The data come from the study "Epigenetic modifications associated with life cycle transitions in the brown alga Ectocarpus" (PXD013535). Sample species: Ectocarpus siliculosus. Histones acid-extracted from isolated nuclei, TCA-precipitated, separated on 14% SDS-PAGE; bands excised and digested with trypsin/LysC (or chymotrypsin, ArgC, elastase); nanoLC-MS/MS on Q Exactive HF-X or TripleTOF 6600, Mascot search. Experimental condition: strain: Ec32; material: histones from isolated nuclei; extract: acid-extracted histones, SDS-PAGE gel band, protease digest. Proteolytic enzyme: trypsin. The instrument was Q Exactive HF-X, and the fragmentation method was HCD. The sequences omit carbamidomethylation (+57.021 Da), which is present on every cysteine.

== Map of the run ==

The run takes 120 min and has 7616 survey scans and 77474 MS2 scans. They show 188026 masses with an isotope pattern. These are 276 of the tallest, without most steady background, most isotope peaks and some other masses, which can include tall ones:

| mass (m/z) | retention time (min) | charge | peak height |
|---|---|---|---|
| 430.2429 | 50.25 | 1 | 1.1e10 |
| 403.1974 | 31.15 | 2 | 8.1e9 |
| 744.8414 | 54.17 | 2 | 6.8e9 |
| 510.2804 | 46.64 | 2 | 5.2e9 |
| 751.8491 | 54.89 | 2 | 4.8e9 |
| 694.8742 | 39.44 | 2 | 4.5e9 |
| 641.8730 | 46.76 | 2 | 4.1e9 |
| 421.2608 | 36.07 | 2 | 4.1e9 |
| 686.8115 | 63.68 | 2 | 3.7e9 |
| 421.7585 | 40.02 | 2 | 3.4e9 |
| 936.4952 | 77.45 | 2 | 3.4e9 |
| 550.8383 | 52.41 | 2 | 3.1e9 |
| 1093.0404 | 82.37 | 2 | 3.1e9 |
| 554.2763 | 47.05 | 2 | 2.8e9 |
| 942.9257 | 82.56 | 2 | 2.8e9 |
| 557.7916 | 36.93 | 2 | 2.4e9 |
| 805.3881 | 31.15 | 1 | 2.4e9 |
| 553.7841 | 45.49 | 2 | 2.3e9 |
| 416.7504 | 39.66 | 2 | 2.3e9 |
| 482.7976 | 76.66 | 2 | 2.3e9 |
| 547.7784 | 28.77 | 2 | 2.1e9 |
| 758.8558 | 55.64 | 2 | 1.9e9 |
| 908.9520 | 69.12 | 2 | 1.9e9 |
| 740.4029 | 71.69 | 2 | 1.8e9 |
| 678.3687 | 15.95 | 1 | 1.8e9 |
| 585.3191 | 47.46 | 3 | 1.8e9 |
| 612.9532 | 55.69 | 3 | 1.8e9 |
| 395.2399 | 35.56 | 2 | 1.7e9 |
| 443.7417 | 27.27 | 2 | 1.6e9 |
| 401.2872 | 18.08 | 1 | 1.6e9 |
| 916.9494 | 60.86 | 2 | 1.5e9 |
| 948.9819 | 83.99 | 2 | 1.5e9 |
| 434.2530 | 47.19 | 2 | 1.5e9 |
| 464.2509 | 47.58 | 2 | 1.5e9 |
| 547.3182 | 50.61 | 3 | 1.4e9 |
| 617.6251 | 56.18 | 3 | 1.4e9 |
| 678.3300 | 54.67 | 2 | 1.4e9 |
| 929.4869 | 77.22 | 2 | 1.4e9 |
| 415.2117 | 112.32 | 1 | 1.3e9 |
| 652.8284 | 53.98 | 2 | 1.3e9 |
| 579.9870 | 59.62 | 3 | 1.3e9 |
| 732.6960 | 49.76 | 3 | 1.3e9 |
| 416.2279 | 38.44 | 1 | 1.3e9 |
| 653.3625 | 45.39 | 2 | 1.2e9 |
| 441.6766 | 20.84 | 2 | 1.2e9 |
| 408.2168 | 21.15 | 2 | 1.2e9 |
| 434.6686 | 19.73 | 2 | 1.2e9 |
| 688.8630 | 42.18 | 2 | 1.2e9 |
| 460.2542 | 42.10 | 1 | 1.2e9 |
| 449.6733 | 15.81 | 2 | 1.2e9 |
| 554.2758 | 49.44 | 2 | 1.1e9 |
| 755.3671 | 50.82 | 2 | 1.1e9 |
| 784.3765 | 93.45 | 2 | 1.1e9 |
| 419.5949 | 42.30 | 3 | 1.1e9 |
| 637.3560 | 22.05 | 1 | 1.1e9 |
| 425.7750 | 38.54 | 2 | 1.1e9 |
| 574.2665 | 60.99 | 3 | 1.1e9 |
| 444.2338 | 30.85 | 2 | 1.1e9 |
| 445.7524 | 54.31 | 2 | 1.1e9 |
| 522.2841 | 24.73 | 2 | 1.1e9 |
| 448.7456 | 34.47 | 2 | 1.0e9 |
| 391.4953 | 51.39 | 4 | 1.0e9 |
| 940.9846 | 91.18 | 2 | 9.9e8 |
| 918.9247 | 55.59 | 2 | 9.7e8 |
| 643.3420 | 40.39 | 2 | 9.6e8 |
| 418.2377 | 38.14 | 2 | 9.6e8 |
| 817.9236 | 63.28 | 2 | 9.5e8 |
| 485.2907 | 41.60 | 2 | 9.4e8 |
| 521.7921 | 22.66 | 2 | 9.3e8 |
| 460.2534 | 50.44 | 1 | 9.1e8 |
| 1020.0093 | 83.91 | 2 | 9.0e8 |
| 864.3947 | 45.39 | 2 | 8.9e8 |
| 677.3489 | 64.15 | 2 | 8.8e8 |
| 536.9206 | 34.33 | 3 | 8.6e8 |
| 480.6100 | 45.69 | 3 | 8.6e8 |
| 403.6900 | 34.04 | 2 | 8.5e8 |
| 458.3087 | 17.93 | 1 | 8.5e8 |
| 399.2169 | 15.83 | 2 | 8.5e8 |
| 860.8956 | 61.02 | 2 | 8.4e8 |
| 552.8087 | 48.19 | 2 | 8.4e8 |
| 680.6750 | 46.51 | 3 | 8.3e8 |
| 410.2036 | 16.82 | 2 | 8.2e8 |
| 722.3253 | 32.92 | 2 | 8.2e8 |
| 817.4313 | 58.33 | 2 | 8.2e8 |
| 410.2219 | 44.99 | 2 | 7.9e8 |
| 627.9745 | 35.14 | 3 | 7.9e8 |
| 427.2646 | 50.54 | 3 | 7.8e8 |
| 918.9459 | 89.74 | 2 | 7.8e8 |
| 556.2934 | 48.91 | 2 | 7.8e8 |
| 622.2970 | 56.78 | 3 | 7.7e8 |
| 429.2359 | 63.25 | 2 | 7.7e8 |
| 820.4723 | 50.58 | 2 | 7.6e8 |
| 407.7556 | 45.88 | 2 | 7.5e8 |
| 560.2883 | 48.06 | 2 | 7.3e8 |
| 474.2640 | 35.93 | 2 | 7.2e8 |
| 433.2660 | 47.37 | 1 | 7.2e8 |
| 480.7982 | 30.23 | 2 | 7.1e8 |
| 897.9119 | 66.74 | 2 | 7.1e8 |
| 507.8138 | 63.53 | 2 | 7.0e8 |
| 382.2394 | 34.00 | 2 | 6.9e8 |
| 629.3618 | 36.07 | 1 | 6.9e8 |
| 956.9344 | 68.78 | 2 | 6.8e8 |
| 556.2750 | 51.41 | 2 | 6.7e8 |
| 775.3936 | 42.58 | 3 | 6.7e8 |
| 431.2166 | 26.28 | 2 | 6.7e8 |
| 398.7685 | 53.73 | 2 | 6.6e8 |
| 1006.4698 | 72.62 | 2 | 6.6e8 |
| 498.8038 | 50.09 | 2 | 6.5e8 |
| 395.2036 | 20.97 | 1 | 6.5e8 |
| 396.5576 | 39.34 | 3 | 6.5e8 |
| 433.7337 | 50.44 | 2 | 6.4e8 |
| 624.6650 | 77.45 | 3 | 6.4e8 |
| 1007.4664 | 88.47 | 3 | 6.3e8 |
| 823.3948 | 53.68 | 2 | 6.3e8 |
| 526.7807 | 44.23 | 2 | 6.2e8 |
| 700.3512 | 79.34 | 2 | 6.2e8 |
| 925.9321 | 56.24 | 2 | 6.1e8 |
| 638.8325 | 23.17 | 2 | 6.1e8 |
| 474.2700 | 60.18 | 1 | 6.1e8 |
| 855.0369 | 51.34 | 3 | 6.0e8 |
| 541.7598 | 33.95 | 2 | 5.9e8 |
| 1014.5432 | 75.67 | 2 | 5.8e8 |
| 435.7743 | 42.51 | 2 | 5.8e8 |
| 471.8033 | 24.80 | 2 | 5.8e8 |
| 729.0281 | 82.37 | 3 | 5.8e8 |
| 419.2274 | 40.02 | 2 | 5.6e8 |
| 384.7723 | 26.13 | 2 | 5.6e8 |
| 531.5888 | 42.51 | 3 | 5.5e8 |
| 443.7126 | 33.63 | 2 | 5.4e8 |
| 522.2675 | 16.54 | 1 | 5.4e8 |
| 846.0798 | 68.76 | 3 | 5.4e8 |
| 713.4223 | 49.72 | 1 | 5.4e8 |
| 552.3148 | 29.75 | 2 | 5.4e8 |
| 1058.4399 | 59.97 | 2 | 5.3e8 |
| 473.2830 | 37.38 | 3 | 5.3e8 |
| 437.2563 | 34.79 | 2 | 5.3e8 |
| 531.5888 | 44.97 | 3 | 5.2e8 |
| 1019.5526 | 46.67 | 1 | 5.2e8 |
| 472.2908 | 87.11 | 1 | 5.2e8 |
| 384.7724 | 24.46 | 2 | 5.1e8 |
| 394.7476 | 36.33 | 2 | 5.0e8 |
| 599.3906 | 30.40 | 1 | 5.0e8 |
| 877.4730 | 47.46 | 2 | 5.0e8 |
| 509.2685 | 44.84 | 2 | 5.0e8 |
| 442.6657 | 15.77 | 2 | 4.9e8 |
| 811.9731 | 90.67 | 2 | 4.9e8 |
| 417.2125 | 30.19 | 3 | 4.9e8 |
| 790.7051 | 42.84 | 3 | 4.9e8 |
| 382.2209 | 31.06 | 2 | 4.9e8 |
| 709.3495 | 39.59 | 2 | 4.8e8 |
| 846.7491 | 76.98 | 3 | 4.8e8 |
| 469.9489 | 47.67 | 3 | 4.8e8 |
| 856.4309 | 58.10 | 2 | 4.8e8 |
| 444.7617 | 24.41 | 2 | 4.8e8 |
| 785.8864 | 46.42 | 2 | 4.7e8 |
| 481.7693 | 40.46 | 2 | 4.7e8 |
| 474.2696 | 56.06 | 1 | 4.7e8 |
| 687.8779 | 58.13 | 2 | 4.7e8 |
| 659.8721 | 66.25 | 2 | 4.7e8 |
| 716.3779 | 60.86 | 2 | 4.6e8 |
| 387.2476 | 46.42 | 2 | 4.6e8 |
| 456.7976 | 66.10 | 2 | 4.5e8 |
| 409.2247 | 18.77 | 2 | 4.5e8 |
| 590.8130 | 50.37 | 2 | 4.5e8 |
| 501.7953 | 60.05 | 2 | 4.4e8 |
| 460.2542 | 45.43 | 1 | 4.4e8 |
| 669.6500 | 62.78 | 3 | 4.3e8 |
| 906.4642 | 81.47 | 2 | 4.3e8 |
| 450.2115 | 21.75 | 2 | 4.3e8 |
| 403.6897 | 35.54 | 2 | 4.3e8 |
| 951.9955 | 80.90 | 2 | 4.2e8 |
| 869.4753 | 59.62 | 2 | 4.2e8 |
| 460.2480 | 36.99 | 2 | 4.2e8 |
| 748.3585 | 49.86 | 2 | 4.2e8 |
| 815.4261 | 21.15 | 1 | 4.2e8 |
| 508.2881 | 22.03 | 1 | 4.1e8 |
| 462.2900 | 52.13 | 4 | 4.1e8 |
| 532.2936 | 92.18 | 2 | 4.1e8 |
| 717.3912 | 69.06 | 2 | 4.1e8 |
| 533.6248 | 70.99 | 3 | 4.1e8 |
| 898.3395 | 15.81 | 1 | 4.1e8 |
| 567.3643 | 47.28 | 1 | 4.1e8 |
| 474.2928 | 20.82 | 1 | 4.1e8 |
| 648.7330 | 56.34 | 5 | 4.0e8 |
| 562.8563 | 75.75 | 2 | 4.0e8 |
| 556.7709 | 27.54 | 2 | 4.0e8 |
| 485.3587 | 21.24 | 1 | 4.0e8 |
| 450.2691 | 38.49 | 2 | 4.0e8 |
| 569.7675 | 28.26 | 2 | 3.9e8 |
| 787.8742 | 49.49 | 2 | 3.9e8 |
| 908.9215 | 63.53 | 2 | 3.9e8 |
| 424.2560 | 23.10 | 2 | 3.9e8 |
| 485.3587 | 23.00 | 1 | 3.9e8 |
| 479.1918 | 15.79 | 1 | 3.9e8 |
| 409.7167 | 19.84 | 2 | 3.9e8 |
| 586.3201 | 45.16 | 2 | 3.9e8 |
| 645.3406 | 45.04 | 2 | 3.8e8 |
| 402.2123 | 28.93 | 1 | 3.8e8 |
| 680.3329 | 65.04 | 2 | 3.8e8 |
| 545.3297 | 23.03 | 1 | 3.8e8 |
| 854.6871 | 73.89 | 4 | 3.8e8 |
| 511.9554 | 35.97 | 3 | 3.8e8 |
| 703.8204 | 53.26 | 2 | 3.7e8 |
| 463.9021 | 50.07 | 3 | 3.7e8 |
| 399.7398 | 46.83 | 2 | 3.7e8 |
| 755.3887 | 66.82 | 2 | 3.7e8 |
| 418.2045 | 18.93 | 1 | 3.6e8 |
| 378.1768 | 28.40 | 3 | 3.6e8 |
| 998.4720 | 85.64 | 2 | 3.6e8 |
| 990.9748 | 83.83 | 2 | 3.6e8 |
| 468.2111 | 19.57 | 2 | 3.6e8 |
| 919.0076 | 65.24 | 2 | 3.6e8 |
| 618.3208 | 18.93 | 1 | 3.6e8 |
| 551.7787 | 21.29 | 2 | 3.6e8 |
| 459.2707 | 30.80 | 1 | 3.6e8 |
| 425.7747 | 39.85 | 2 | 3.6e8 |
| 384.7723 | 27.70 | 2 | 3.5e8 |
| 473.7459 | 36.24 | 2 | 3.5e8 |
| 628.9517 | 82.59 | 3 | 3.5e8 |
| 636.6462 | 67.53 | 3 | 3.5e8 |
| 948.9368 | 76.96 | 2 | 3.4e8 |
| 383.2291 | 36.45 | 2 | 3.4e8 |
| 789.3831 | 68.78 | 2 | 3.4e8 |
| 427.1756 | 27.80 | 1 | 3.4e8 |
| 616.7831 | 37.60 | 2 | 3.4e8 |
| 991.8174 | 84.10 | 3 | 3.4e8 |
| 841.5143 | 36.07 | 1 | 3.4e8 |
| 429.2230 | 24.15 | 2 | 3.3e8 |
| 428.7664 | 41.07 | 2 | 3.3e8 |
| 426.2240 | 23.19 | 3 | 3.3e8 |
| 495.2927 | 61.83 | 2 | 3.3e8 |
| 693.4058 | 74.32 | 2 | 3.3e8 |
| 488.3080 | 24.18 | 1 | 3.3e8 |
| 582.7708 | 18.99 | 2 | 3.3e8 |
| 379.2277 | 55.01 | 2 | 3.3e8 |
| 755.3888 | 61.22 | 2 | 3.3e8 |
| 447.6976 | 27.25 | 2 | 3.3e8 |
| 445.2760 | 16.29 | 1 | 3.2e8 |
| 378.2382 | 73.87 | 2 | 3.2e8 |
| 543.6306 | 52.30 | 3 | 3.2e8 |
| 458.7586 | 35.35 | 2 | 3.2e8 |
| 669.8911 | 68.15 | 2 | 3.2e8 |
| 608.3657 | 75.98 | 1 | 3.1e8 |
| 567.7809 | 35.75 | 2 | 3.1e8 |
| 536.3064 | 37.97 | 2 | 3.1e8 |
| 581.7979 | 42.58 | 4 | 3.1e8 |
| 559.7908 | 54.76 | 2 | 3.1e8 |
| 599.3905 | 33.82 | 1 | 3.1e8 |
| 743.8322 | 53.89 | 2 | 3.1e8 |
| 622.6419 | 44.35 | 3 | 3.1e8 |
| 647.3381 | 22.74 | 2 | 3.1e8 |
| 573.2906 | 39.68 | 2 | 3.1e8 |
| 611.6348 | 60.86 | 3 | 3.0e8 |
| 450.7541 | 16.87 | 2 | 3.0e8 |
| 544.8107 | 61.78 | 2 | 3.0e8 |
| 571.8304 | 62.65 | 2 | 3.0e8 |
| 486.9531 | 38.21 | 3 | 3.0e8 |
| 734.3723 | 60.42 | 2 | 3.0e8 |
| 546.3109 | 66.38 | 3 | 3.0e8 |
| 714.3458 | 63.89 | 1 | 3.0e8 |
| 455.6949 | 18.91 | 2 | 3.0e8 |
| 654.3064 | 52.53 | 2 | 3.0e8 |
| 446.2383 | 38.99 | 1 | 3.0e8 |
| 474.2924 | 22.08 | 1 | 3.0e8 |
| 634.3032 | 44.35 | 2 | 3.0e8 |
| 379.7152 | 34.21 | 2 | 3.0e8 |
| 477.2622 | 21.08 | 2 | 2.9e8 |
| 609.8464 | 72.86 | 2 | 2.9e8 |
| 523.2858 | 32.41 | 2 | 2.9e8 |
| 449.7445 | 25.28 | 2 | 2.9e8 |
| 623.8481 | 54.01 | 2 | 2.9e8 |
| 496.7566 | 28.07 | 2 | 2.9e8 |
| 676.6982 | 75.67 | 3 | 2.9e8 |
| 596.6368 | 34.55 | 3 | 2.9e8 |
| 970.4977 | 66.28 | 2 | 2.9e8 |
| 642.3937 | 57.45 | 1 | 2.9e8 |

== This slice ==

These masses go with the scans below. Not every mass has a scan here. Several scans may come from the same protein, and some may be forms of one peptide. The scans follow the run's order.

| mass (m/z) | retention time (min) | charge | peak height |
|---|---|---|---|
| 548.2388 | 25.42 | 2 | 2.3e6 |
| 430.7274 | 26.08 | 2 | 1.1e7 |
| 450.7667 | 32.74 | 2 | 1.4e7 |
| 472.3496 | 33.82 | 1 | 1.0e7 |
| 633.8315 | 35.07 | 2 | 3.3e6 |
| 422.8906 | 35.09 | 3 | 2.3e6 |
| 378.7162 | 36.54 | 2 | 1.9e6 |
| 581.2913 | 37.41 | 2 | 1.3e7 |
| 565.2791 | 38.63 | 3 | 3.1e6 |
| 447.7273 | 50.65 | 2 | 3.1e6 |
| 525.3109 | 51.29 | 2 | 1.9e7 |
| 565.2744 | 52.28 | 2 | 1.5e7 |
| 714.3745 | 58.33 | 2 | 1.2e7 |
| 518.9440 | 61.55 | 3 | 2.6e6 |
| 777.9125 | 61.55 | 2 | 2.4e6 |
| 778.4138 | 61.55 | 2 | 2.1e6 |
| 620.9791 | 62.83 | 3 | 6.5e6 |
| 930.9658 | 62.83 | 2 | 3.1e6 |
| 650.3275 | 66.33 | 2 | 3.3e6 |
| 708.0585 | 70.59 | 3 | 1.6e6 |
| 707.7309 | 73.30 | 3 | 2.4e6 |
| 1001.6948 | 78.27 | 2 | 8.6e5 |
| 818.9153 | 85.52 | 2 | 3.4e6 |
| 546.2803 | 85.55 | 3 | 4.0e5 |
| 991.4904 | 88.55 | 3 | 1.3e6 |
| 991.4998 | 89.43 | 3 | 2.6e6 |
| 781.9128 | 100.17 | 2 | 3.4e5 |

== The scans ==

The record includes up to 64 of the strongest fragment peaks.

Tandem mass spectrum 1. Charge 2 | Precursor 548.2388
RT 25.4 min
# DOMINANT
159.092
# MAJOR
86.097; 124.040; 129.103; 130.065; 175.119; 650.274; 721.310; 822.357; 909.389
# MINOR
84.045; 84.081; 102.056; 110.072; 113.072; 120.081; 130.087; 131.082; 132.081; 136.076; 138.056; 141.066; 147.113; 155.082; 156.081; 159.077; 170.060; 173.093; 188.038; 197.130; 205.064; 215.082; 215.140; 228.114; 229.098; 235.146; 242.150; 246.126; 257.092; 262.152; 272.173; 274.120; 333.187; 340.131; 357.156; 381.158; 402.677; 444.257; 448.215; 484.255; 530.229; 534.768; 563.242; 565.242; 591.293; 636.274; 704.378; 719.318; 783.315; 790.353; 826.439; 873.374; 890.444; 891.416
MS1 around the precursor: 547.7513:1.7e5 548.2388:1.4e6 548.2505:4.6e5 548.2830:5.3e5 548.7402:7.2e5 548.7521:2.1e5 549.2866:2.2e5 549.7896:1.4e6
Peak labels:
| m/z | ion |
|---|---|
| 131.082 | internal AS-CO |
| 141.066 | internal AS-H2O |
| 155.082 | internal TA-H2O |
| 159.077 | internal AS |
| 159.092 | W immonium |
| 173.093 | internal TA |
| 175.119 | y1 |
| 246.126 | a2 |
| 262.152 | y2 |
| 274.120 | b2 |
| 333.187 | y3 |
| 357.156 | b3-H2O |
| 402.677 | y8-H2O^2 |
| 448.215 | y4 |
| 563.242 | y5 |
| 650.274 | y6 |
| 721.310 | y7 |
| 822.357 | y8 |
| 909.389 | y9 |
Possible peptides: {"WSTASDDASR": 0.99}
Source protein: Similar to copine VIII isoform 2 (Esi_0144_0057, D7FKI8)

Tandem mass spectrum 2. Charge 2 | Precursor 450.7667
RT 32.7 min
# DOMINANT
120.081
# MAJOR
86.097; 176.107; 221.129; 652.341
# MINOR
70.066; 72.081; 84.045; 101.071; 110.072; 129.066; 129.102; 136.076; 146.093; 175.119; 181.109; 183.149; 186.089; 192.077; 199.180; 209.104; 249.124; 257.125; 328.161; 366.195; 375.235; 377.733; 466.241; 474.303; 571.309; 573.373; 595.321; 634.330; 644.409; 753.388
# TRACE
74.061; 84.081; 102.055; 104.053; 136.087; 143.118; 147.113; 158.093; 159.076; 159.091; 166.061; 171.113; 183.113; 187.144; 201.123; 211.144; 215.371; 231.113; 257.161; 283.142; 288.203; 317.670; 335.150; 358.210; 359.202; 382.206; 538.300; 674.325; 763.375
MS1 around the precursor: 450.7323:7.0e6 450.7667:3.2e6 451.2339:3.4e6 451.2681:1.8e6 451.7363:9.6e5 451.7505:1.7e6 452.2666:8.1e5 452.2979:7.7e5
Peak labels:
| m/z | ion |
|---|---|
| 72.081 | V immonium |
| 84.045 | Q-NH3 immonium |
| 86.097 | L/I immonium |
| 101.071 | a2 |
| 129.066 | b2 |
| 158.093 | y1-NH3 |
| 175.119 | y1 |
| 257.125 | b3 |
| 288.203 | y2 |
| 328.161 | b4 |
| 358.210 | y3-NH3 |
| 375.235 | y3 |
| 377.733 | y7-H2O^2 |
| 474.303 | y4 |
| 573.373 | y5 |
| 595.321 | b7-H2O |
| 644.409 | y6 |
Possible peptides: {"AGQAVVSIR": 0.99}
Source protein: Similar to copine VIII isoform 2 (Esi_0144_0057, D7FKI8)

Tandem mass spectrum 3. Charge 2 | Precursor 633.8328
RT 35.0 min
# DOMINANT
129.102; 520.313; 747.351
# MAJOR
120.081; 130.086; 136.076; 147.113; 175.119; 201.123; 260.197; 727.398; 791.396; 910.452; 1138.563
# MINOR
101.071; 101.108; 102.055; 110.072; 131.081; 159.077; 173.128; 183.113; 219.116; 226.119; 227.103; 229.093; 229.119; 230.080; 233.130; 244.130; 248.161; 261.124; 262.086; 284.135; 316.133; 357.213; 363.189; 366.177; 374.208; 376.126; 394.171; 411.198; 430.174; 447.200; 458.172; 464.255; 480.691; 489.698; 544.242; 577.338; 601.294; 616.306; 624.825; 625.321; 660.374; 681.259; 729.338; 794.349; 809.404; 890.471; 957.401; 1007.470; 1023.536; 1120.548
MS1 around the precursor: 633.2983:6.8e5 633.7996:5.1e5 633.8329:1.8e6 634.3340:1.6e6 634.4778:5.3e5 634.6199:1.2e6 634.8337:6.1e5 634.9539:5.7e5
Peak labels:
| m/z | ion |
|---|---|
| 101.108 | a1 |
| 129.102 | y1-H2O |
| 130.086 | y1-NH3 |
| 136.076 | Y immonium |
| 147.113 | y1 |
| 201.123 | internal DL-CO |
| 226.119 | b2-H2O |
| 227.103 | b2-NH3 |
| 229.119 | internal DL |
| 233.130 | internal PY-CO |
| 244.130 | b2 |
| 260.197 | y2 |
| 261.124 | internal PY |
| 357.213 | b3 |
| 374.208 | internal PYL |
| 520.313 | y4 |
| 624.825 | parent-H2O^2 |
| 625.321 | parent-NH3^2 |
| 729.338 | b7-H2O |
| 747.351 | b7 |
| 791.396 | y7-H2O |
| 809.404 | y7 |
| 910.452 | y8 |
| 1007.470 | b9 |
| 1023.536 | y9 |
| 1120.548 | b10 |
| 1138.563 | y10 |
Possible peptides: {"KDLTSSDPYLK": 0.99}
Source protein: Similar to copine VIII isoform 2 (Esi_0144_0057, D7FKI8)

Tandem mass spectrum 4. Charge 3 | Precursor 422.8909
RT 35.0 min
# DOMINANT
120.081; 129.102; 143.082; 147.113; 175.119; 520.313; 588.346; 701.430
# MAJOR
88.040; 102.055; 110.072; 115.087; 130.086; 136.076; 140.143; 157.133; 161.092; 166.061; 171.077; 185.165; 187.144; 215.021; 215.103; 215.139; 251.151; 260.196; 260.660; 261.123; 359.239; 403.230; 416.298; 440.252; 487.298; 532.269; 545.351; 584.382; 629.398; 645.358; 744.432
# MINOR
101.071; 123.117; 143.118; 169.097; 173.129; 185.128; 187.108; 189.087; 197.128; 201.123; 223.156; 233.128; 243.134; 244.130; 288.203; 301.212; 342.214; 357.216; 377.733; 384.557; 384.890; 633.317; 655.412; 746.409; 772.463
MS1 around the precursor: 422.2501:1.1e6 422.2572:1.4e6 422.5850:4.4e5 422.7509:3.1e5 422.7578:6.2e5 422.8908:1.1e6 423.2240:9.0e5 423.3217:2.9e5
Same neutral mass as scan 3, at another charge and at about the same time. The peaks in common include that scan's b2, b3, y1, y2 and y4.
Peak labels:
| m/z | ion |
|---|---|
| 88.040 | D immonium |
| 129.102 | y1-H2O |
| 130.086 | y1-NH3 |
| 136.076 | Y immonium |
| 147.113 | y1 |
| 244.130 | b2 |
| 260.196 | y2 |
| 260.660 | y4^2 |
| 357.216 | b3 |
| 440.252 | b4-H2O |
| 520.313 | y4 |
Possible peptides: {"KDLTSSDPYLK": 0.99}
Source protein: Similar to copine VIII isoform 2 (Esi_0144_0057, D7FKI8)

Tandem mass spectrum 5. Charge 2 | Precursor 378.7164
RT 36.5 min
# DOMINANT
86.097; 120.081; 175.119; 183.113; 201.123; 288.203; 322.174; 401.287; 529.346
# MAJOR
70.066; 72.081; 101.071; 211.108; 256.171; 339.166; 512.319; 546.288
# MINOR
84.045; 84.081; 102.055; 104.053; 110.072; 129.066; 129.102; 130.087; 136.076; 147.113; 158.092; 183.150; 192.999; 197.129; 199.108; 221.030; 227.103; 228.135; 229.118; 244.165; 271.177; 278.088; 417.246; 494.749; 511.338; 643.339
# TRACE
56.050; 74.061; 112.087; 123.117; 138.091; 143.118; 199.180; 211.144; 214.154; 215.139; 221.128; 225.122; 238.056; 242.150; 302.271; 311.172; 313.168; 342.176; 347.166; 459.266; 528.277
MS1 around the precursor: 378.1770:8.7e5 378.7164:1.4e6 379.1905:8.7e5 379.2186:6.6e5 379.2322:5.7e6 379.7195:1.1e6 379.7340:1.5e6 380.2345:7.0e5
Peak labels: no ion series assigned
Possible peptides: unassigned

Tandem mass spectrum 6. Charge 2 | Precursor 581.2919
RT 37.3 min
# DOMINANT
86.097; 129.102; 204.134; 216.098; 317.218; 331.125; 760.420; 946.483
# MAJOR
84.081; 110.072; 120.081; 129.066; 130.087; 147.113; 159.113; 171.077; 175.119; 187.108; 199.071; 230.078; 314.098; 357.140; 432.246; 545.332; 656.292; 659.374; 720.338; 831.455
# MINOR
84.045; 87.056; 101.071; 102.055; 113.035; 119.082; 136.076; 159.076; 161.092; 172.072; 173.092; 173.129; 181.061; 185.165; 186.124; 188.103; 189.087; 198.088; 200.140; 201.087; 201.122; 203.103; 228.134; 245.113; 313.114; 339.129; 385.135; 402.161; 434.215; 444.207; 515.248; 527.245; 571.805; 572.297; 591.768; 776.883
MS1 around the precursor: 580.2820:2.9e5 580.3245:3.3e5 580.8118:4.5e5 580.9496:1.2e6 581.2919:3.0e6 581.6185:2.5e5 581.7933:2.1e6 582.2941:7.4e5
Peak labels:
| m/z | ion |
|---|---|
| 84.081 | K-NH3 immonium |
| 86.097 | L/I immonium |
| 87.056 | N immonium |
| 129.102 | y1-H2O |
| 130.087 | y1-NH3 |
| 147.113 | y1 |
| 173.092 | internal AT |
| 186.124 | y2-H2O |
| 187.108 | y2-NH3 |
| 188.103 | a2 |
| 198.088 | b2-H2O |
| 199.071 | b2-NH3 |
| 200.140 | internal NL-CO |
| 204.134 | y2 |
| 216.098 | b2 |
| 228.134 | internal NL |
| 230.078 | internal ND |
| 313.114 | b3-H2O |
| 314.098 | b3-NH3 |
| 317.218 | y3 |
| 331.125 | b3 |
| 385.135 | b4-NH3 |
| 402.161 | b4 |
| 432.246 | y4 |
| 444.207 | internal TNLD |
| 545.332 | y5 |
| 659.374 | y6 |
| 760.420 | y7 |
| 831.455 | y8 |
| 946.483 | y9 |
Possible peptides: {"TNDATNLDLGK": 0.99}
Source protein: Similar to copine VIII isoform 2 (Esi_0144_0057, D7FKI8)

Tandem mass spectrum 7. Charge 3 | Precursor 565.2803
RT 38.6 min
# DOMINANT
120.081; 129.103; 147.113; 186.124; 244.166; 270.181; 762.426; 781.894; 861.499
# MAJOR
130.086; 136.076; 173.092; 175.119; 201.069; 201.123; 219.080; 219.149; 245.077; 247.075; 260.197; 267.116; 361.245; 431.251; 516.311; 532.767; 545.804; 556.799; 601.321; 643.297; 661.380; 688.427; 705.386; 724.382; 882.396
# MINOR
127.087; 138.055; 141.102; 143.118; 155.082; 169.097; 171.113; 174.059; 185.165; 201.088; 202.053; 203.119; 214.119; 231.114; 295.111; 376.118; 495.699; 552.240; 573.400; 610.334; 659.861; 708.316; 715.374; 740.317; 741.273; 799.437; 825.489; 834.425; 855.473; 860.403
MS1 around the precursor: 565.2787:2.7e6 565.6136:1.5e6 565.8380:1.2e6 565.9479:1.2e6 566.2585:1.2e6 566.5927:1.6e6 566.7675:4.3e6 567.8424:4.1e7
Peak labels:
| m/z | ion |
|---|---|
| 129.103 | y1-H2O |
| 130.086 | y1-NH3 |
| 147.113 | y1 |
| 219.080 | a2 |
| 247.075 | b2 |
| 260.197 | y2 |
| 361.245 | y3 |
| 376.118 | b3 |
| 545.804 | y9^2 |
| 573.400 | y5 |
| 601.321 | y10-H2O^2 |
| 659.861 | y11^2 |
| 688.427 | y6 |
| 715.374 | y12-H2O^2 |
| 724.382 | y12^2 |
| 781.894 | y13^2 |
| 825.489 | y7 |
Possible peptides: {"MDEVEHQHDLVTLK": 0.99}
Source protein: Similar to copine VIII isoform 2 (Esi_0144_0057, D7FKI8)

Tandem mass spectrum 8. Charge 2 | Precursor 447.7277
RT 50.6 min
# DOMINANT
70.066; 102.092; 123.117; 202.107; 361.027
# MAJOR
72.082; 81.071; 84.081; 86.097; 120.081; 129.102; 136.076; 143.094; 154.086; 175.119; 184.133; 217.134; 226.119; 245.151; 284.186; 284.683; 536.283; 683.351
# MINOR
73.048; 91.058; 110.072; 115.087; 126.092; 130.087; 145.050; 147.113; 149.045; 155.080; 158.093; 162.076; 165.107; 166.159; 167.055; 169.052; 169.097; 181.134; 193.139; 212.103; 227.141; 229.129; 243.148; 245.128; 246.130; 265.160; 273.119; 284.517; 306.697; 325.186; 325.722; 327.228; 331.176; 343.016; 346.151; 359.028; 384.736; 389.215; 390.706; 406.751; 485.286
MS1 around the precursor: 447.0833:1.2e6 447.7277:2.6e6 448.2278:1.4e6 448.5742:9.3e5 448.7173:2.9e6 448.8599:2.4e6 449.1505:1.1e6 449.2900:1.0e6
Peak labels:
| m/z | ion |
|---|---|
| 70.066 | P immonium |
| 72.082 | V immonium |
| 120.081 | F immonium |
| 158.093 | y1-NH3 |
| 175.119 | y1 |
| 212.103 | b3 |
| 273.119 | y2-NH3 |
| 389.215 | y3 |
| 390.706 | y6^2 |
| 536.283 | y4 |
| 683.351 | y5 |
Possible peptides: {"GGPFFVDR": 0.99}
Source protein: Uncharacterized protein (Esi_0077_0025, D8LSV7)

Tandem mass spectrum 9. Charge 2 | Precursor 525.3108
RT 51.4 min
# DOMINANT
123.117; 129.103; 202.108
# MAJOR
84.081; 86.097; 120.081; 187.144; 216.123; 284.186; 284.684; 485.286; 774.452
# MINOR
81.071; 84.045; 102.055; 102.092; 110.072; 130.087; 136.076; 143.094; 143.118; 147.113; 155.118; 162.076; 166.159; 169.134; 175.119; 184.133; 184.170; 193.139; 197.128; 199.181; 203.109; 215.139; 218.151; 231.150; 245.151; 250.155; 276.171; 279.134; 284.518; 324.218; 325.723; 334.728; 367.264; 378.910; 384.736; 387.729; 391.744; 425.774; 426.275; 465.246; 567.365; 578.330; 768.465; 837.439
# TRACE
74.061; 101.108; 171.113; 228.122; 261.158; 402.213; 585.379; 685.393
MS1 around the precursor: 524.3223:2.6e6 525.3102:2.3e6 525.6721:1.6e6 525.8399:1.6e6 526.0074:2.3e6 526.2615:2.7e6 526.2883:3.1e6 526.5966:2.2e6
Peak labels:
| m/z | ion |
|---|---|
| 84.081 | K-NH3 immonium |
| 86.097 | L/I immonium |
| 101.108 | a1 |
| 120.081 | F immonium |
| 129.103 | y1-H2O |
| 130.087 | y1-NH3 |
| 147.113 | y1 |
| 261.158 | y3 |
| 276.171 | b2 |
| 284.186 | b5-H2O^2 |
| 387.729 | y8^2 |
| 465.246 | y5 |
| 567.365 | b5-H2O |
| 578.330 | y6 |
| 585.379 | b5 |
| 774.452 | y8 |
Possible peptides: {"KFPVIGFGGK": 0.99}
Source protein: Similar to copine VIII isoform 2 (Esi_0144_0057, D7FKI8)

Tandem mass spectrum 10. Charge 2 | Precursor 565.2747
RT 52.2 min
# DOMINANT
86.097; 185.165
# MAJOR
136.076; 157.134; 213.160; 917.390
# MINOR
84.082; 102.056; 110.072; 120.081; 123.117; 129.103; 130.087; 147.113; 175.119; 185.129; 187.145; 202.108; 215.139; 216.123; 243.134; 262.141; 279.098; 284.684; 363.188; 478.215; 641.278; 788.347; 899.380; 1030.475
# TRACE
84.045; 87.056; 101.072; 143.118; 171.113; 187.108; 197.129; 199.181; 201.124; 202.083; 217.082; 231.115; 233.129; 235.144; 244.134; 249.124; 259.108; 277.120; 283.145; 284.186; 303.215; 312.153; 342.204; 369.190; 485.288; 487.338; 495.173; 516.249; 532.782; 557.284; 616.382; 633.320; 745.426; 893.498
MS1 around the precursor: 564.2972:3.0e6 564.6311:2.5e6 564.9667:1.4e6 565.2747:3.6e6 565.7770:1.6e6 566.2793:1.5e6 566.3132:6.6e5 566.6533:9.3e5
Peak labels:
| m/z | ion |
|---|---|
| 84.045 | E-H2O immonium |
| 84.082 | K-NH3 immonium |
| 86.097 | L/I immonium |
| 102.056 | E immonium |
| 120.081 | F immonium |
| 129.103 | y1-H2O |
| 130.087 | y1-NH3 |
| 136.076 | Y immonium |
| 147.113 | y1 |
| 185.165 | a2 |
| 213.160 | b2 |
| 215.139 | internal LE-CO |
| 217.082 | internal DT |
| 243.134 | internal LE |
| 249.124 | internal EF-CO |
| 259.108 | internal EF-H2O |
| 262.141 | y2 |
| 277.120 | internal EF |
| 279.098 | internal YD |
| 342.204 | b3 |
| 363.188 | y3 |
| 478.215 | y4 |
| 495.173 | internal YDTD |
| 641.278 | y5 |
| 788.347 | y6 |
| 899.380 | y7-H2O |
| 917.390 | y7 |
| 1030.475 | y8 |
Possible peptides: {"VLEFYDTDK": 0.99}
Source protein: Similar to copine VIII isoform 2 (Esi_0144_0057, D7FKI8)

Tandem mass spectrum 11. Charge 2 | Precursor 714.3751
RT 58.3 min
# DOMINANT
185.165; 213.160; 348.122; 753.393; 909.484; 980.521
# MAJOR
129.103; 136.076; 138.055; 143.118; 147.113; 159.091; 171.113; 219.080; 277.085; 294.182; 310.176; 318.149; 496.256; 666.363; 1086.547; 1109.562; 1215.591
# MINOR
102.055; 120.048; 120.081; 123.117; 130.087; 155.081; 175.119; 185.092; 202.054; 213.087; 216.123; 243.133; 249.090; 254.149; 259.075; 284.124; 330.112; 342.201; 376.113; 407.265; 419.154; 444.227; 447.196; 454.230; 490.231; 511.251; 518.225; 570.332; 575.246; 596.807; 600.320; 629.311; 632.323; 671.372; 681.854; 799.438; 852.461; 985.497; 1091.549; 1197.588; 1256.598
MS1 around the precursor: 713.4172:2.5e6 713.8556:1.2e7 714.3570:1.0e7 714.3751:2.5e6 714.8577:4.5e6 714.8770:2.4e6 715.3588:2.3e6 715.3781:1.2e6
Peak labels:
| m/z | ion |
|---|---|
| 102.055 | E immonium |
| 120.081 | F immonium |
| 129.103 | y1-H2O |
| 130.087 | y1-NH3 |
| 136.076 | Y immonium |
| 147.113 | y1 |
| 185.165 | a2 |
| 213.160 | b2 |
| 294.182 | y2 |
| 342.201 | b3 |
| 407.265 | y3 |
| 570.332 | y4 |
| 629.311 | b6 |
| 671.372 | y5 |
| 799.438 | y6 |
| 985.497 | y8 |
| 1086.547 | y9 |
| 1197.588 | y10-H2O |
| 1215.591 | y10 |
Possible peptides: {"VLETGEQTYIFK": 0.99}
Source protein: Similar to copine VIII isoform 2 (Esi_0144_0057, D7FKI8)
Likely also present: VAM[Oxidation]EAGVSGLWYK, 2+, precursor 713.86. Ions: b2 171.113, y2 310.176, b3 318.149, y3 496.256, b5 518.225, b6 575.246, y5 666.363, y6 753.393, y7 852.461, y8 909.484, y9 980.521, y10 1109.562, y11 1256.598

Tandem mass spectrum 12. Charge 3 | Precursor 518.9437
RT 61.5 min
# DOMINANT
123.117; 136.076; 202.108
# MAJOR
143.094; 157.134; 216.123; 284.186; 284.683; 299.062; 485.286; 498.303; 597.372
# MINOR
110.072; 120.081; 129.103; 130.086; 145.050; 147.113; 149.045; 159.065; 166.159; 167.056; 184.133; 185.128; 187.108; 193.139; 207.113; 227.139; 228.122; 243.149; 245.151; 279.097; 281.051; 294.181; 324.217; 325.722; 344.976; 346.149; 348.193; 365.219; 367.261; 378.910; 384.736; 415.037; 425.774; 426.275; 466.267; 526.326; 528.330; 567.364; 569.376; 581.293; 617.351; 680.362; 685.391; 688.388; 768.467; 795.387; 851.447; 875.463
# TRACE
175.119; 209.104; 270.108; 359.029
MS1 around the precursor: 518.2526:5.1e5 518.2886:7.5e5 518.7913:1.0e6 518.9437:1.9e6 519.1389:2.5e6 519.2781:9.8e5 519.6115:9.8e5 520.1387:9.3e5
Peak labels:
| m/z | ion |
|---|---|
| 120.081 | b2-NH3^2 |
| 129.103 | y1-H2O |
| 130.086 | y1-NH3 |
| 136.076 | Y immonium |
| 147.113 | y1 |
| 294.181 | y2 |
| 348.193 | y3-NH3 |
| 365.219 | y3 |
| 466.267 | y4 |
| 498.303 | b4 |
| 569.376 | a5 |
| 581.293 | y5 |
| 597.372 | b5 |
| 680.362 | y6 |
| 795.387 | y7 |
| 875.463 | b7 |
Possible peptides: {"VRLEVYDVDTAFK": 0.99}
Source protein: Similar to copine VIII isoform 2 (Esi_0144_0057, D7FKI8)

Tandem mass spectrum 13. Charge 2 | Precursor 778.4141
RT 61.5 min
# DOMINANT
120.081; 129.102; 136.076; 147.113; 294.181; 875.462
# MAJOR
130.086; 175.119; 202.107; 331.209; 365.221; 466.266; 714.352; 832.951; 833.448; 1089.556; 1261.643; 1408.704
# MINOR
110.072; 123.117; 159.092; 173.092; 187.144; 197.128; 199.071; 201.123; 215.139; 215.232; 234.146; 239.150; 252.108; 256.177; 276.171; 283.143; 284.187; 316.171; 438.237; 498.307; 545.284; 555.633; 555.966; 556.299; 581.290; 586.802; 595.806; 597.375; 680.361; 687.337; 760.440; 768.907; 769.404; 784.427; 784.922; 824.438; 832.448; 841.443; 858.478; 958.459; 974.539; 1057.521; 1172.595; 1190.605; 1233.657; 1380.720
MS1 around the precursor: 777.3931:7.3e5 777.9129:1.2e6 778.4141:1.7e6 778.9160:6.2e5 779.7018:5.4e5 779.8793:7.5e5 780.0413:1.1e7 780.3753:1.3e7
Peak labels:
| m/z | ion |
|---|---|
| 120.081 | F immonium |
| 129.102 | y1-H2O |
| 130.086 | y1-NH3 |
| 136.076 | Y immonium |
| 147.113 | y1 |
| 173.092 | internal TA |
| 239.150 | b2-NH3 |
| 256.177 | b2 |
| 276.171 | y2-H2O |
| 294.181 | y2 |
| 365.221 | y3 |
| 438.237 | b7^2 |
| 466.266 | y4 |
| 498.307 | b4 |
| 545.284 | b9^2 |
| 581.290 | y5 |
| 586.802 | b10-H2O^2 |
| 595.806 | b10^2 |
| 597.375 | b5 |
| 680.361 | y6 |
| 760.440 | b6 |
| 768.907 | parent-H2O^2 |
| 769.404 | parent-NH3^2 |
| 875.462 | b7 |
| 958.459 | y8 |
| 974.539 | b8 |
| 1057.521 | y9 |
| 1089.556 | b9 |
| 1172.595 | b10-H2O |
| 1190.605 | b10 |
| 1261.643 | b11 |
| 1380.720 | a12 |
| 1408.704 | b12 |
Possible peptides: {"VRLEVYDVDTAFK selected as M+1": 0.99}
Source protein: Similar to copine VIII isoform 2 (Esi_0144_0057, D7FKI8)

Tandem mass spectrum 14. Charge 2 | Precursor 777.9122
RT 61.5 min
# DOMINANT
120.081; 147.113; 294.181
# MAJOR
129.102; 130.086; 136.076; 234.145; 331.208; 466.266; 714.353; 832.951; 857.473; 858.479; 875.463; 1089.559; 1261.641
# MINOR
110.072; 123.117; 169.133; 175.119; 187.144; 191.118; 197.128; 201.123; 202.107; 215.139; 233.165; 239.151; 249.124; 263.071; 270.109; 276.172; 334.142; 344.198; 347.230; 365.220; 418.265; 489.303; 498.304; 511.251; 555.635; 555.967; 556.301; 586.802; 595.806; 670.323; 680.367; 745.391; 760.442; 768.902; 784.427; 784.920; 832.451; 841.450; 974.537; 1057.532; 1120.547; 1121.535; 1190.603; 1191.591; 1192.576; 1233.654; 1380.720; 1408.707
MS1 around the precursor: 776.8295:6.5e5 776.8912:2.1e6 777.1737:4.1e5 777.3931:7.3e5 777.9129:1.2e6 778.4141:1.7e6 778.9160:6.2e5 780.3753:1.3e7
The same neutral mass as scan 12, at another charge and at about the same time. Recurring here: scan 12's b4, b7, y1, y2, y3, y4 and y6.
Peak labels:
| m/z | ion |
|---|---|
| 120.081 | F immonium |
| 129.102 | y1-H2O |
| 130.086 | y1-NH3 |
| 136.076 | Y immonium |
| 147.113 | y1 |
| 239.151 | b2-NH3 |
| 276.172 | y2-H2O |
| 294.181 | y2 |
| 365.220 | y3 |
| 466.266 | y4 |
| 498.304 | b4 |
| 586.802 | b10-H2O^2 |
| 595.806 | b10^2 |
| 680.367 | y6 |
| 760.442 | b6 |
| 768.902 | parent-H2O^2 |
| 875.463 | b7 |
| 974.537 | b8 |
| 1057.532 | y9 |
| 1089.559 | b9 |
| 1190.603 | b10 |
| 1233.654 | a11 |
| 1261.641 | b11 |
| 1380.720 | a12 |
| 1408.707 | b12 |
Possible peptides: {"VRLEVYDVDTAFK": 0.99}
Source protein: Similar to copine VIII isoform 2 (Esi_0144_0057, D7FKI8)

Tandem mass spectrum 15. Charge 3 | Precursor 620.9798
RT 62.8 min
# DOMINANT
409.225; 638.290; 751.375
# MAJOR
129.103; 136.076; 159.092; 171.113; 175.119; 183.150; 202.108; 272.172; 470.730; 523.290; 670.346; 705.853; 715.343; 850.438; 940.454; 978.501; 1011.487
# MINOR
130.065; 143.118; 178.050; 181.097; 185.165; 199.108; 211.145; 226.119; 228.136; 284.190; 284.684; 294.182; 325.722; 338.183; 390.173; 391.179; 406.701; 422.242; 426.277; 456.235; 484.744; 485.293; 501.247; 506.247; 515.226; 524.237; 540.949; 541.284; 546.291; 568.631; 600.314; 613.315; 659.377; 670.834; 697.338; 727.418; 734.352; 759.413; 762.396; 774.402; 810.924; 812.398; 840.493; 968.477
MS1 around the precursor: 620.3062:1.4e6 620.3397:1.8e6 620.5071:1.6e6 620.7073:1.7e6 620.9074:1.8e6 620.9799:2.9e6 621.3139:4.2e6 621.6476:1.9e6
Peak labels:
| m/z | ion |
|---|---|
| 136.076 | Y immonium |
| 143.118 | internal AV-CO |
| 171.113 | internal AV |
| 175.119 | y1 |
| 226.119 | internal PAG |
| 228.136 | internal LN |
| 338.183 | b3 |
| 406.701 | b7^2 |
| 470.730 | b9^2 |
| 501.247 | b4 |
| 506.247 | b10^2 |
| 515.226 | internal HYVD |
| 600.314 | b5 |
| 638.290 | y5 |
| 697.338 | b6-H2O |
| 715.343 | b6 |
| 734.352 | y6-NH3 |
| 751.375 | y6 |
| 812.398 | b7 |
| 850.438 | y7 |
| 940.454 | b9 |
| 978.501 | y9 |
| 1011.487 | b10 |
Possible peptides: {"SLHYVDPAGAVLNDYAR": 0.99}
Source protein: Similar to copine VIII isoform 2 (Esi_0144_0057, D7FKI8)

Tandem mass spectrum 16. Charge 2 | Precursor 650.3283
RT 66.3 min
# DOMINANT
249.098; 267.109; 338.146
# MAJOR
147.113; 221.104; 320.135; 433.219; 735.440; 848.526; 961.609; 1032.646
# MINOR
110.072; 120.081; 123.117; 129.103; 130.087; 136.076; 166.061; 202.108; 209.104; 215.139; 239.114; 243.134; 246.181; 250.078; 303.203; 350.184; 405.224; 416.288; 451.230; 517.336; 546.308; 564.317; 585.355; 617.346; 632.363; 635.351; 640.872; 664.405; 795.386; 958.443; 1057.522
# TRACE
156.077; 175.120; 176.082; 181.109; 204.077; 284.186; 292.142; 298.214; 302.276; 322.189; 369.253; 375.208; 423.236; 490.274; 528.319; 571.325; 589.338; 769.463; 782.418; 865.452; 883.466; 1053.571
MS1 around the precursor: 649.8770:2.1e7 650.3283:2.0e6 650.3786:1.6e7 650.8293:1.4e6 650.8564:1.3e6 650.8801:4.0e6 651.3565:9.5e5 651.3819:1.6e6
Relative to scan 12, this peptide measures about 255.17 Da lighter. The peaks in common include scan 12's y1 and y7. Shifted by that mass: that scan's b4 to 243.134 (b2 here).
Peak labels:
| m/z | ion |
|---|---|
| 120.081 | F immonium |
| 129.103 | y1-H2O |
| 130.087 | y1-NH3 |
| 136.076 | Y immonium |
| 147.113 | y1 |
| 215.139 | a2 |
| 243.134 | b2 |
| 795.386 | y7 |
| 958.443 | y8 |
| 1057.522 | y9 |
Possible peptides: {"LEVYDVDTAFK": 0.90}
Source protein: Similar to copine VIII isoform 2 (Esi_0144_0057, D7FKI8)
Likely also present: EHALLAFTLGVK, 2+, precursor 649.88. Ions: y2 246.181, b2 267.109, y3 303.203, b3 338.146, y4 416.288, b4 451.230, y5 517.336, b5 564.317, b6 635.351, y6 664.405, y7 735.440, b7 782.418, y8 848.526, b8 883.466, y9 961.609, y10 1032.646, b10 1053.571

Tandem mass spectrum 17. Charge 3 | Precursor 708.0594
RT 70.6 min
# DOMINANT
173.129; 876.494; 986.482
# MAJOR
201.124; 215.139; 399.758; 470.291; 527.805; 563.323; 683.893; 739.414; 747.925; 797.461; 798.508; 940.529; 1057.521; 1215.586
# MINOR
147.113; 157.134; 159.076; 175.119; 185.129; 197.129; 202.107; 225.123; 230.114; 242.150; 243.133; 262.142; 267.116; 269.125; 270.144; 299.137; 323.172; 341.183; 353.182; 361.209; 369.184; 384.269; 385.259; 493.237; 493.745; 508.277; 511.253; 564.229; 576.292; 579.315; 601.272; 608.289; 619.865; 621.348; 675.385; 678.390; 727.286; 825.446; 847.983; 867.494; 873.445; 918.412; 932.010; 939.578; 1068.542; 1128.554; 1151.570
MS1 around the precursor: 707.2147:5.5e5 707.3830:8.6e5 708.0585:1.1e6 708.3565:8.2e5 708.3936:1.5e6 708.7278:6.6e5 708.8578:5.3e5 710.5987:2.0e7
Peak labels:
| m/z | ion |
|---|---|
| 157.134 | internal LA-CO |
| 159.076 | internal GT |
| 173.129 | internal TV-CO |
| 175.119 | y1 |
| 185.129 | internal LA |
| 201.124 | internal TV |
| 215.139 | a2 |
| 225.123 | b2-H2O |
| 242.150 | internal IQ |
| 243.133 | b2 |
| 353.182 | b3-H2O |
| 384.269 | y6^2 |
| 385.259 | y3 |
| 470.291 | y8^2 |
| 511.253 | b5-H2O |
| 527.805 | y9^2 |
| 563.323 | y10^2 |
| 619.865 | y11^2 |
| 675.385 | y12-NH3^2 |
| 683.893 | y12^2 |
| 739.414 | y13-NH3^2 |
| 747.925 | y13^2 |
| 797.461 | y14^2 |
| 847.983 | y15^2 |
| 867.494 | y16-H2O^2 |
| 876.494 | y16^2 |
| 932.010 | y17-NH3^2 |
| 939.578 | y8 |
| 940.529 | y17^2 |
Possible peptides: {"EIQGTVQQLAN[Deamidated]GDLLRPLR": 0.99}
Source protein: Similar to copine VIII isoform 2 (Esi_0144_0057, D7FKI8)

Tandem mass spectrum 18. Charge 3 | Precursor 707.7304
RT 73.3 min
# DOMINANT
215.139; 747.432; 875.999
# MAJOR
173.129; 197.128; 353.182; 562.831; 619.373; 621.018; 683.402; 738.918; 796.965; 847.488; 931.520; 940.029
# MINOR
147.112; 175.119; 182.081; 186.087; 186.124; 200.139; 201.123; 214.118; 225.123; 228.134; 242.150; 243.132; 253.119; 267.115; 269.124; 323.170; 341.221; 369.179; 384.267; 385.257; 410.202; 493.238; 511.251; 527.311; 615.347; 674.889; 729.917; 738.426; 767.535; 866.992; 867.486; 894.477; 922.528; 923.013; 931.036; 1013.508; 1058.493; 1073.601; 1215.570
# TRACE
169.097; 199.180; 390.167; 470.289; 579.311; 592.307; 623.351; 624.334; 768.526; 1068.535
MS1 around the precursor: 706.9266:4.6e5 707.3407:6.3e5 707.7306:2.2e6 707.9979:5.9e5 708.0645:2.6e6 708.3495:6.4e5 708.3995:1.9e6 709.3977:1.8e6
Relative to scan 17, this peptide measures about 0.99 Da lighter. Recurring here: that scan's b2, y1, y3, y6^2 and y8^2. Moved by the same mass, divided by the ion's charge: that scan's y9^2 to 527.311, y10^2 to 562.831, y11^2 to 619.373, y12^2 to 683.402, y13^2 to 747.432.
Peak labels:
| m/z | ion |
|---|---|
| 173.129 | internal TV-CO |
| 175.119 | y1 |
| 186.087 | internal QG |
| 200.139 | internal VQ-CO |
| 201.123 | internal TV |
| 215.139 | a2 |
| 225.123 | b2-H2O |
| 228.134 | internal VQ |
| 242.150 | internal IQ |
| 243.132 | b2 |
| 353.182 | b3-H2O |
| 384.267 | y6^2 |
| 385.257 | y3 |
| 410.202 | b4-H2O |
| 470.289 | y8^2 |
| 511.251 | b5-H2O |
| 527.311 | y9^2 |
| 562.831 | y10^2 |
| 619.373 | y11^2 |
| 674.889 | y12-NH3^2 |
| 683.402 | y12^2 |
| 738.426 | y13-H2O^2 |
| 738.918 | y13-NH3^2 |
| 747.432 | y13^2 |
| 796.965 | y14^2 |
| 847.488 | y15^2 |
| 866.992 | y16-H2O^2 |
| 867.486 | y16-NH3^2 |
| 875.999 | y16^2 |
| 931.520 | y17-NH3^2 |
| 940.029 | y17^2 |
Possible peptides: {"EIQGTVQQLANGDLLRPLR": 0.99}
Source protein: Similar to copine VIII isoform 2 (Esi_0144_0057, D7FKI8)

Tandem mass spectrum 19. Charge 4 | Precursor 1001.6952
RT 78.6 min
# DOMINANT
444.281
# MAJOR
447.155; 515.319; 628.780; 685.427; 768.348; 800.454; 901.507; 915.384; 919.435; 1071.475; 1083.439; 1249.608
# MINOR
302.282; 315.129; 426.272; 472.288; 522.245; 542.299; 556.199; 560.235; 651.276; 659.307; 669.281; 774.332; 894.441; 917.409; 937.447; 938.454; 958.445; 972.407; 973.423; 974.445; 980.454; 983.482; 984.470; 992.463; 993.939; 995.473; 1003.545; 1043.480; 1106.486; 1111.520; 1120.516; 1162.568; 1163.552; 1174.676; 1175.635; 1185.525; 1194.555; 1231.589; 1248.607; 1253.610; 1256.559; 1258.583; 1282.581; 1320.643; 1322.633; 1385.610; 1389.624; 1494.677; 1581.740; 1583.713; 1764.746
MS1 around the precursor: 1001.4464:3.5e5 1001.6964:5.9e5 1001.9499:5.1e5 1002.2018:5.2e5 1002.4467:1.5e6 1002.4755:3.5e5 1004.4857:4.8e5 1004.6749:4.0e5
Peak labels: no ion series assigned
Possible peptides: unidentified

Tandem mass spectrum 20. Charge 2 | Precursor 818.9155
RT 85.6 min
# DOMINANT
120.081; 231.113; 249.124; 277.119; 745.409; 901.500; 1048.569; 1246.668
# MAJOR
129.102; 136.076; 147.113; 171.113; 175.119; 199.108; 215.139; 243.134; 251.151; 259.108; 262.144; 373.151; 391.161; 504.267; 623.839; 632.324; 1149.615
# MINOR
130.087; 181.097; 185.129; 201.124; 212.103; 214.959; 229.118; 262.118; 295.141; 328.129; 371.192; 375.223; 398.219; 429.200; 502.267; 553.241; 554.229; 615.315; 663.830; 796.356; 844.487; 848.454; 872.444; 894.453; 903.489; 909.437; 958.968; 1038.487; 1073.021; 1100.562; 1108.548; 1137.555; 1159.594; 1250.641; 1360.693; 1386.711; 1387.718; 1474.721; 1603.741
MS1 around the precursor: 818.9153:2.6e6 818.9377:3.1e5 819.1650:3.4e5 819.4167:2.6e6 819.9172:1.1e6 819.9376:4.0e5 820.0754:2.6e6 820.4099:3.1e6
Peak labels:
| m/z | ion |
|---|---|
| 120.081 | F immonium |
| 129.102 | y1-H2O |
| 130.087 | y1-NH3 |
| 147.113 | y1 |
| 171.113 | internal PT-CO |
| 181.097 | internal PT-H2O |
| 199.108 | internal PT |
| 201.124 | internal LD-CO |
| 212.103 | internal NP |
| 215.139 | internal EL-CO |
| 229.118 | internal LD |
| 243.134 | internal EL |
| 249.124 | a2 |
| 259.108 | b2-H2O |
| 262.118 | internal FN |
| 277.119 | b2 |
| 371.192 | internal LQE |
| 373.151 | b3-H2O |
| 375.223 | y3 |
| 391.161 | b3 |
| 502.267 | internal PTFGV |
| 504.267 | y4 |
| 623.839 | y11^2 |
| 632.324 | y5 |
| 745.409 | y6 |
| 901.500 | y8 |
| 1048.569 | y9 |
| 1149.615 | y10 |
| 1246.668 | y11 |
Possible peptides: {"EFNPTFGVLQELDK": 0.99}
Source protein: Uncharacterized protein (Esi_0077_0025, D8LSV7)

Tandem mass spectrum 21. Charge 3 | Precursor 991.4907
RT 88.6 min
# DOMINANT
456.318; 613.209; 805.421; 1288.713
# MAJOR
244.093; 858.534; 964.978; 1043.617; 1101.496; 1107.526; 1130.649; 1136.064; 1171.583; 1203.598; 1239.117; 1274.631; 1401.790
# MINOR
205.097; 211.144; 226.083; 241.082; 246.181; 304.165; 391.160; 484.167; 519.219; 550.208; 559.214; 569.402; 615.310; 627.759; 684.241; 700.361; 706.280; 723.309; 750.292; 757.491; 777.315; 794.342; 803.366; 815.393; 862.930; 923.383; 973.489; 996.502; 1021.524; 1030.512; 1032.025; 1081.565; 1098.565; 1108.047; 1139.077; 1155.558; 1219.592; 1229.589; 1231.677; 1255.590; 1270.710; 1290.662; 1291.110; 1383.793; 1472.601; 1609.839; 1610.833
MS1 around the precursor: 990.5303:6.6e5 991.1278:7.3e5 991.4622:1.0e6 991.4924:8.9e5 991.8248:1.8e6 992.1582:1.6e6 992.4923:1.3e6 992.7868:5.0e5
Peak labels:
| m/z | ion |
|---|---|
| 205.097 | internal GF |
| 211.144 | internal LP |
| 226.083 | b2-H2O |
| 244.093 | b2 |
| 246.181 | y2 |
| 391.160 | b3 |
| 456.318 | y4 |
| 519.219 | b4 |
| 559.214 | b5-NH3 |
| 569.402 | y5 |
| 706.280 | b6-NH3 |
| 723.309 | b6 |
| 757.491 | y7 |
| 777.315 | b7-NH3 |
| 794.342 | b7 |
| 858.534 | y8 |
| 923.383 | b8 |
| 1043.617 | y10 |
| 1081.565 | y21-NH3^2 |
| 1130.649 | y11 |
| 1231.677 | y12 |
| 1270.710 | y13-H2O |
| 1288.713 | y13 |
| 1383.793 | y14-H2O |
| 1401.790 | y14 |
| 1472.601 | b13 |
Possible peptides: {"QDFQGFAETTM[Oxidation]AEVLGTSGQTSTLPLVK": 0.99}
Source protein: Similar to copine VIII isoform 2 (Esi_0144_0057, D7FKI8)

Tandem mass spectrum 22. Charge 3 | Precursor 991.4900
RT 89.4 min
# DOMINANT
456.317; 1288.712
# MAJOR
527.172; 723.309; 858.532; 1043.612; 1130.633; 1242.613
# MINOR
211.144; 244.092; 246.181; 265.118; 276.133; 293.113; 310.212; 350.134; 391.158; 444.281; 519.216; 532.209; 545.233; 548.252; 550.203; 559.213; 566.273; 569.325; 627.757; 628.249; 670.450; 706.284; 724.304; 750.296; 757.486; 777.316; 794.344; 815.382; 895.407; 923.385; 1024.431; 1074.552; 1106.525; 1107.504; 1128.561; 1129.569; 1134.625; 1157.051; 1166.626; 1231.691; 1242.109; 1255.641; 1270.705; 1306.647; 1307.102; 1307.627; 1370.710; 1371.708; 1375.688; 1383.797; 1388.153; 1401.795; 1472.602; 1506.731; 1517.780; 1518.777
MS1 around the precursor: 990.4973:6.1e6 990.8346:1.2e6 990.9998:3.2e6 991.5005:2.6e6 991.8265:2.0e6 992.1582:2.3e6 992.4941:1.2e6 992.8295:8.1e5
Same precursor as scan 21. Recurring here: that scan's y4, y7, y8, y10, y11, y12, y13 and y14.
Peak labels:
| m/z | ion |
|---|---|
| 211.144 | internal LP |
| 244.092 | b2 |
| 246.181 | y2 |
| 276.133 | internal FQ |
| 310.212 | internal PLV |
| 391.158 | b3 |
| 456.317 | y4 |
| 519.216 | b4 |
| 559.213 | b5-NH3 |
| 670.450 | y6 |
| 706.284 | b6-NH3 |
| 723.309 | b6 |
| 757.486 | y7 |
| 777.316 | b7-NH3 |
| 794.344 | b7 |
| 858.532 | y8 |
| 923.385 | b8 |
| 1024.431 | b9 |
| 1043.612 | y10 |
| 1130.633 | y11 |
| 1231.691 | y12 |
| 1270.705 | y13-H2O |
| 1288.712 | y13 |
| 1383.797 | y14-H2O |
| 1401.795 | y14 |
| 1472.602 | b13 |
Possible peptides: {"QDFQGFAETTM[Oxidation]AEVLGTSGQTSTLPLVK": 0.99}
Source protein: Similar to copine VIII isoform 2 (Esi_0144_0057, D7FKI8)

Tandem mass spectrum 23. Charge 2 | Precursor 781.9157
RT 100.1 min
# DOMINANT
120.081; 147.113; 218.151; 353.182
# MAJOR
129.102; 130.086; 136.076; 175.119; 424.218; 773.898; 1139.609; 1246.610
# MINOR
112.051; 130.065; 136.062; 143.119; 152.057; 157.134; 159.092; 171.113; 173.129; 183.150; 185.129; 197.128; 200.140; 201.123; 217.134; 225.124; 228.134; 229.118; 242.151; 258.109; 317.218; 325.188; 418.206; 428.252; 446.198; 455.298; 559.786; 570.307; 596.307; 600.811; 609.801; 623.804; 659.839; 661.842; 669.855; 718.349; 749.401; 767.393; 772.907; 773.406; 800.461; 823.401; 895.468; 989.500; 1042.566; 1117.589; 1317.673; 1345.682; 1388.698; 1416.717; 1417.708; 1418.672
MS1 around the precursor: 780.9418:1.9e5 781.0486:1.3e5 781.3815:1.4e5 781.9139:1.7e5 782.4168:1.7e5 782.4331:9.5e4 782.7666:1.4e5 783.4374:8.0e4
Peak labels: no ion series assigned
Possible peptides: unassigned

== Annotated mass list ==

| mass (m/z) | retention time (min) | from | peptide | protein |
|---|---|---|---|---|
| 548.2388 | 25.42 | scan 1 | WSTASDDASR | Similar to copine VIII isoform 2 (D7FKI8) |
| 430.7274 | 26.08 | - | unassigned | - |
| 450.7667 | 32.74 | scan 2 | AGQAVVSIR | Similar to copine VIII isoform 2 (D7FKI8) |
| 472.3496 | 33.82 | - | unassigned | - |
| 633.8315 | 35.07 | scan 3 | KDLTSSDPYLK | Similar to copine VIII isoform 2 (D7FKI8) |
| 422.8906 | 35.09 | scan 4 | KDLTSSDPYLK | Similar to copine VIII isoform 2 (D7FKI8) |
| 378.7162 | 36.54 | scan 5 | unassigned | - |
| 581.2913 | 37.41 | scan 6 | TNDATNLDLGK | Similar to copine VIII isoform 2 (D7FKI8) |
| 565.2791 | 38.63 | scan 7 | MDEVEHQHDLVTLK | Similar to copine VIII isoform 2 (D7FKI8) |
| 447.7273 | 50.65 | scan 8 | GGPFFVDR | Uncharacterized protein (D8LSV7) |
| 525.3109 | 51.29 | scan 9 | KFPVIGFGGK | Similar to copine VIII isoform 2 (D7FKI8) |
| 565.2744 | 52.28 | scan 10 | VLEFYDTDK | Similar to copine VIII isoform 2 (D7FKI8) |
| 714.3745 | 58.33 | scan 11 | VLETGEQTYIFK | Similar to copine VIII isoform 2 (D7FKI8) |
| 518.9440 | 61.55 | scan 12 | VRLEVYDVDTAFK | Similar to copine VIII isoform 2 (D7FKI8) |
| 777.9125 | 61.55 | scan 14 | VRLEVYDVDTAFK | Similar to copine VIII isoform 2 (D7FKI8) |
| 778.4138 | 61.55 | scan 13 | VRLEVYDVDTAFK selected as M+1 | Similar to copine VIII isoform 2 (D7FKI8) |
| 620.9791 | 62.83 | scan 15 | SLHYVDPAGAVLNDYAR | Similar to copine VIII isoform 2 (D7FKI8) |
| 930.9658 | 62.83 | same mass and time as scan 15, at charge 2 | SLHYVDPAGAVLNDYAR | Similar to copine VIII isoform 2 (D7FKI8) |
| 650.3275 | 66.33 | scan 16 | LEVYDVDTAFK | Similar to copine VIII isoform 2 (D7FKI8) |
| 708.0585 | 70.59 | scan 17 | EIQGTVQQLAN[Deamidated]GDLLRPLR | Similar to copine VIII isoform 2 (D7FKI8) |
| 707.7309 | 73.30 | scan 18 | EIQGTVQQLANGDLLRPLR | Similar to copine VIII isoform 2 (D7FKI8) |
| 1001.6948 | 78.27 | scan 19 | unassigned | - |
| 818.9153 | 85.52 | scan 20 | EFNPTFGVLQELDK | Uncharacterized protein (D8LSV7) |
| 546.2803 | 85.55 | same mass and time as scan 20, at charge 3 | EFNPTFGVLQELDK | Uncharacterized protein (D8LSV7) |
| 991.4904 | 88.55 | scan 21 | QDFQGFAETTM[Oxidation]AEVLGTSGQTSTLPLVK | Similar to copine VIII isoform 2 (D7FKI8) |
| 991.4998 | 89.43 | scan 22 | QDFQGFAETTM[Oxidation]AEVLGTSGQTSTLPLVK | Similar to copine VIII isoform 2 (D7FKI8) |
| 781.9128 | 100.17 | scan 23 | unassigned | - |

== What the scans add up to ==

- Scans 1, 2, 3, 4, 6, 7, 9, 10, 11, 12, 13, 14, 15, 16, 17, 18, 21 and 22: 13 peptides of Similar to copine VIII isoform 2 (Esi_0144_0057, D7FKI8). These scans cover residues 56-107, 112-134, 143-153, 157-168, 182-200, 228-237, 302-318 and 326-344 of its 573 residues.
- Scans 8 and 20: 2 peptides of Uncharacterized protein (Esi_0077_0025, D8LSV7). These scans cover residues 68-81 and 139-146 of its 199 residues.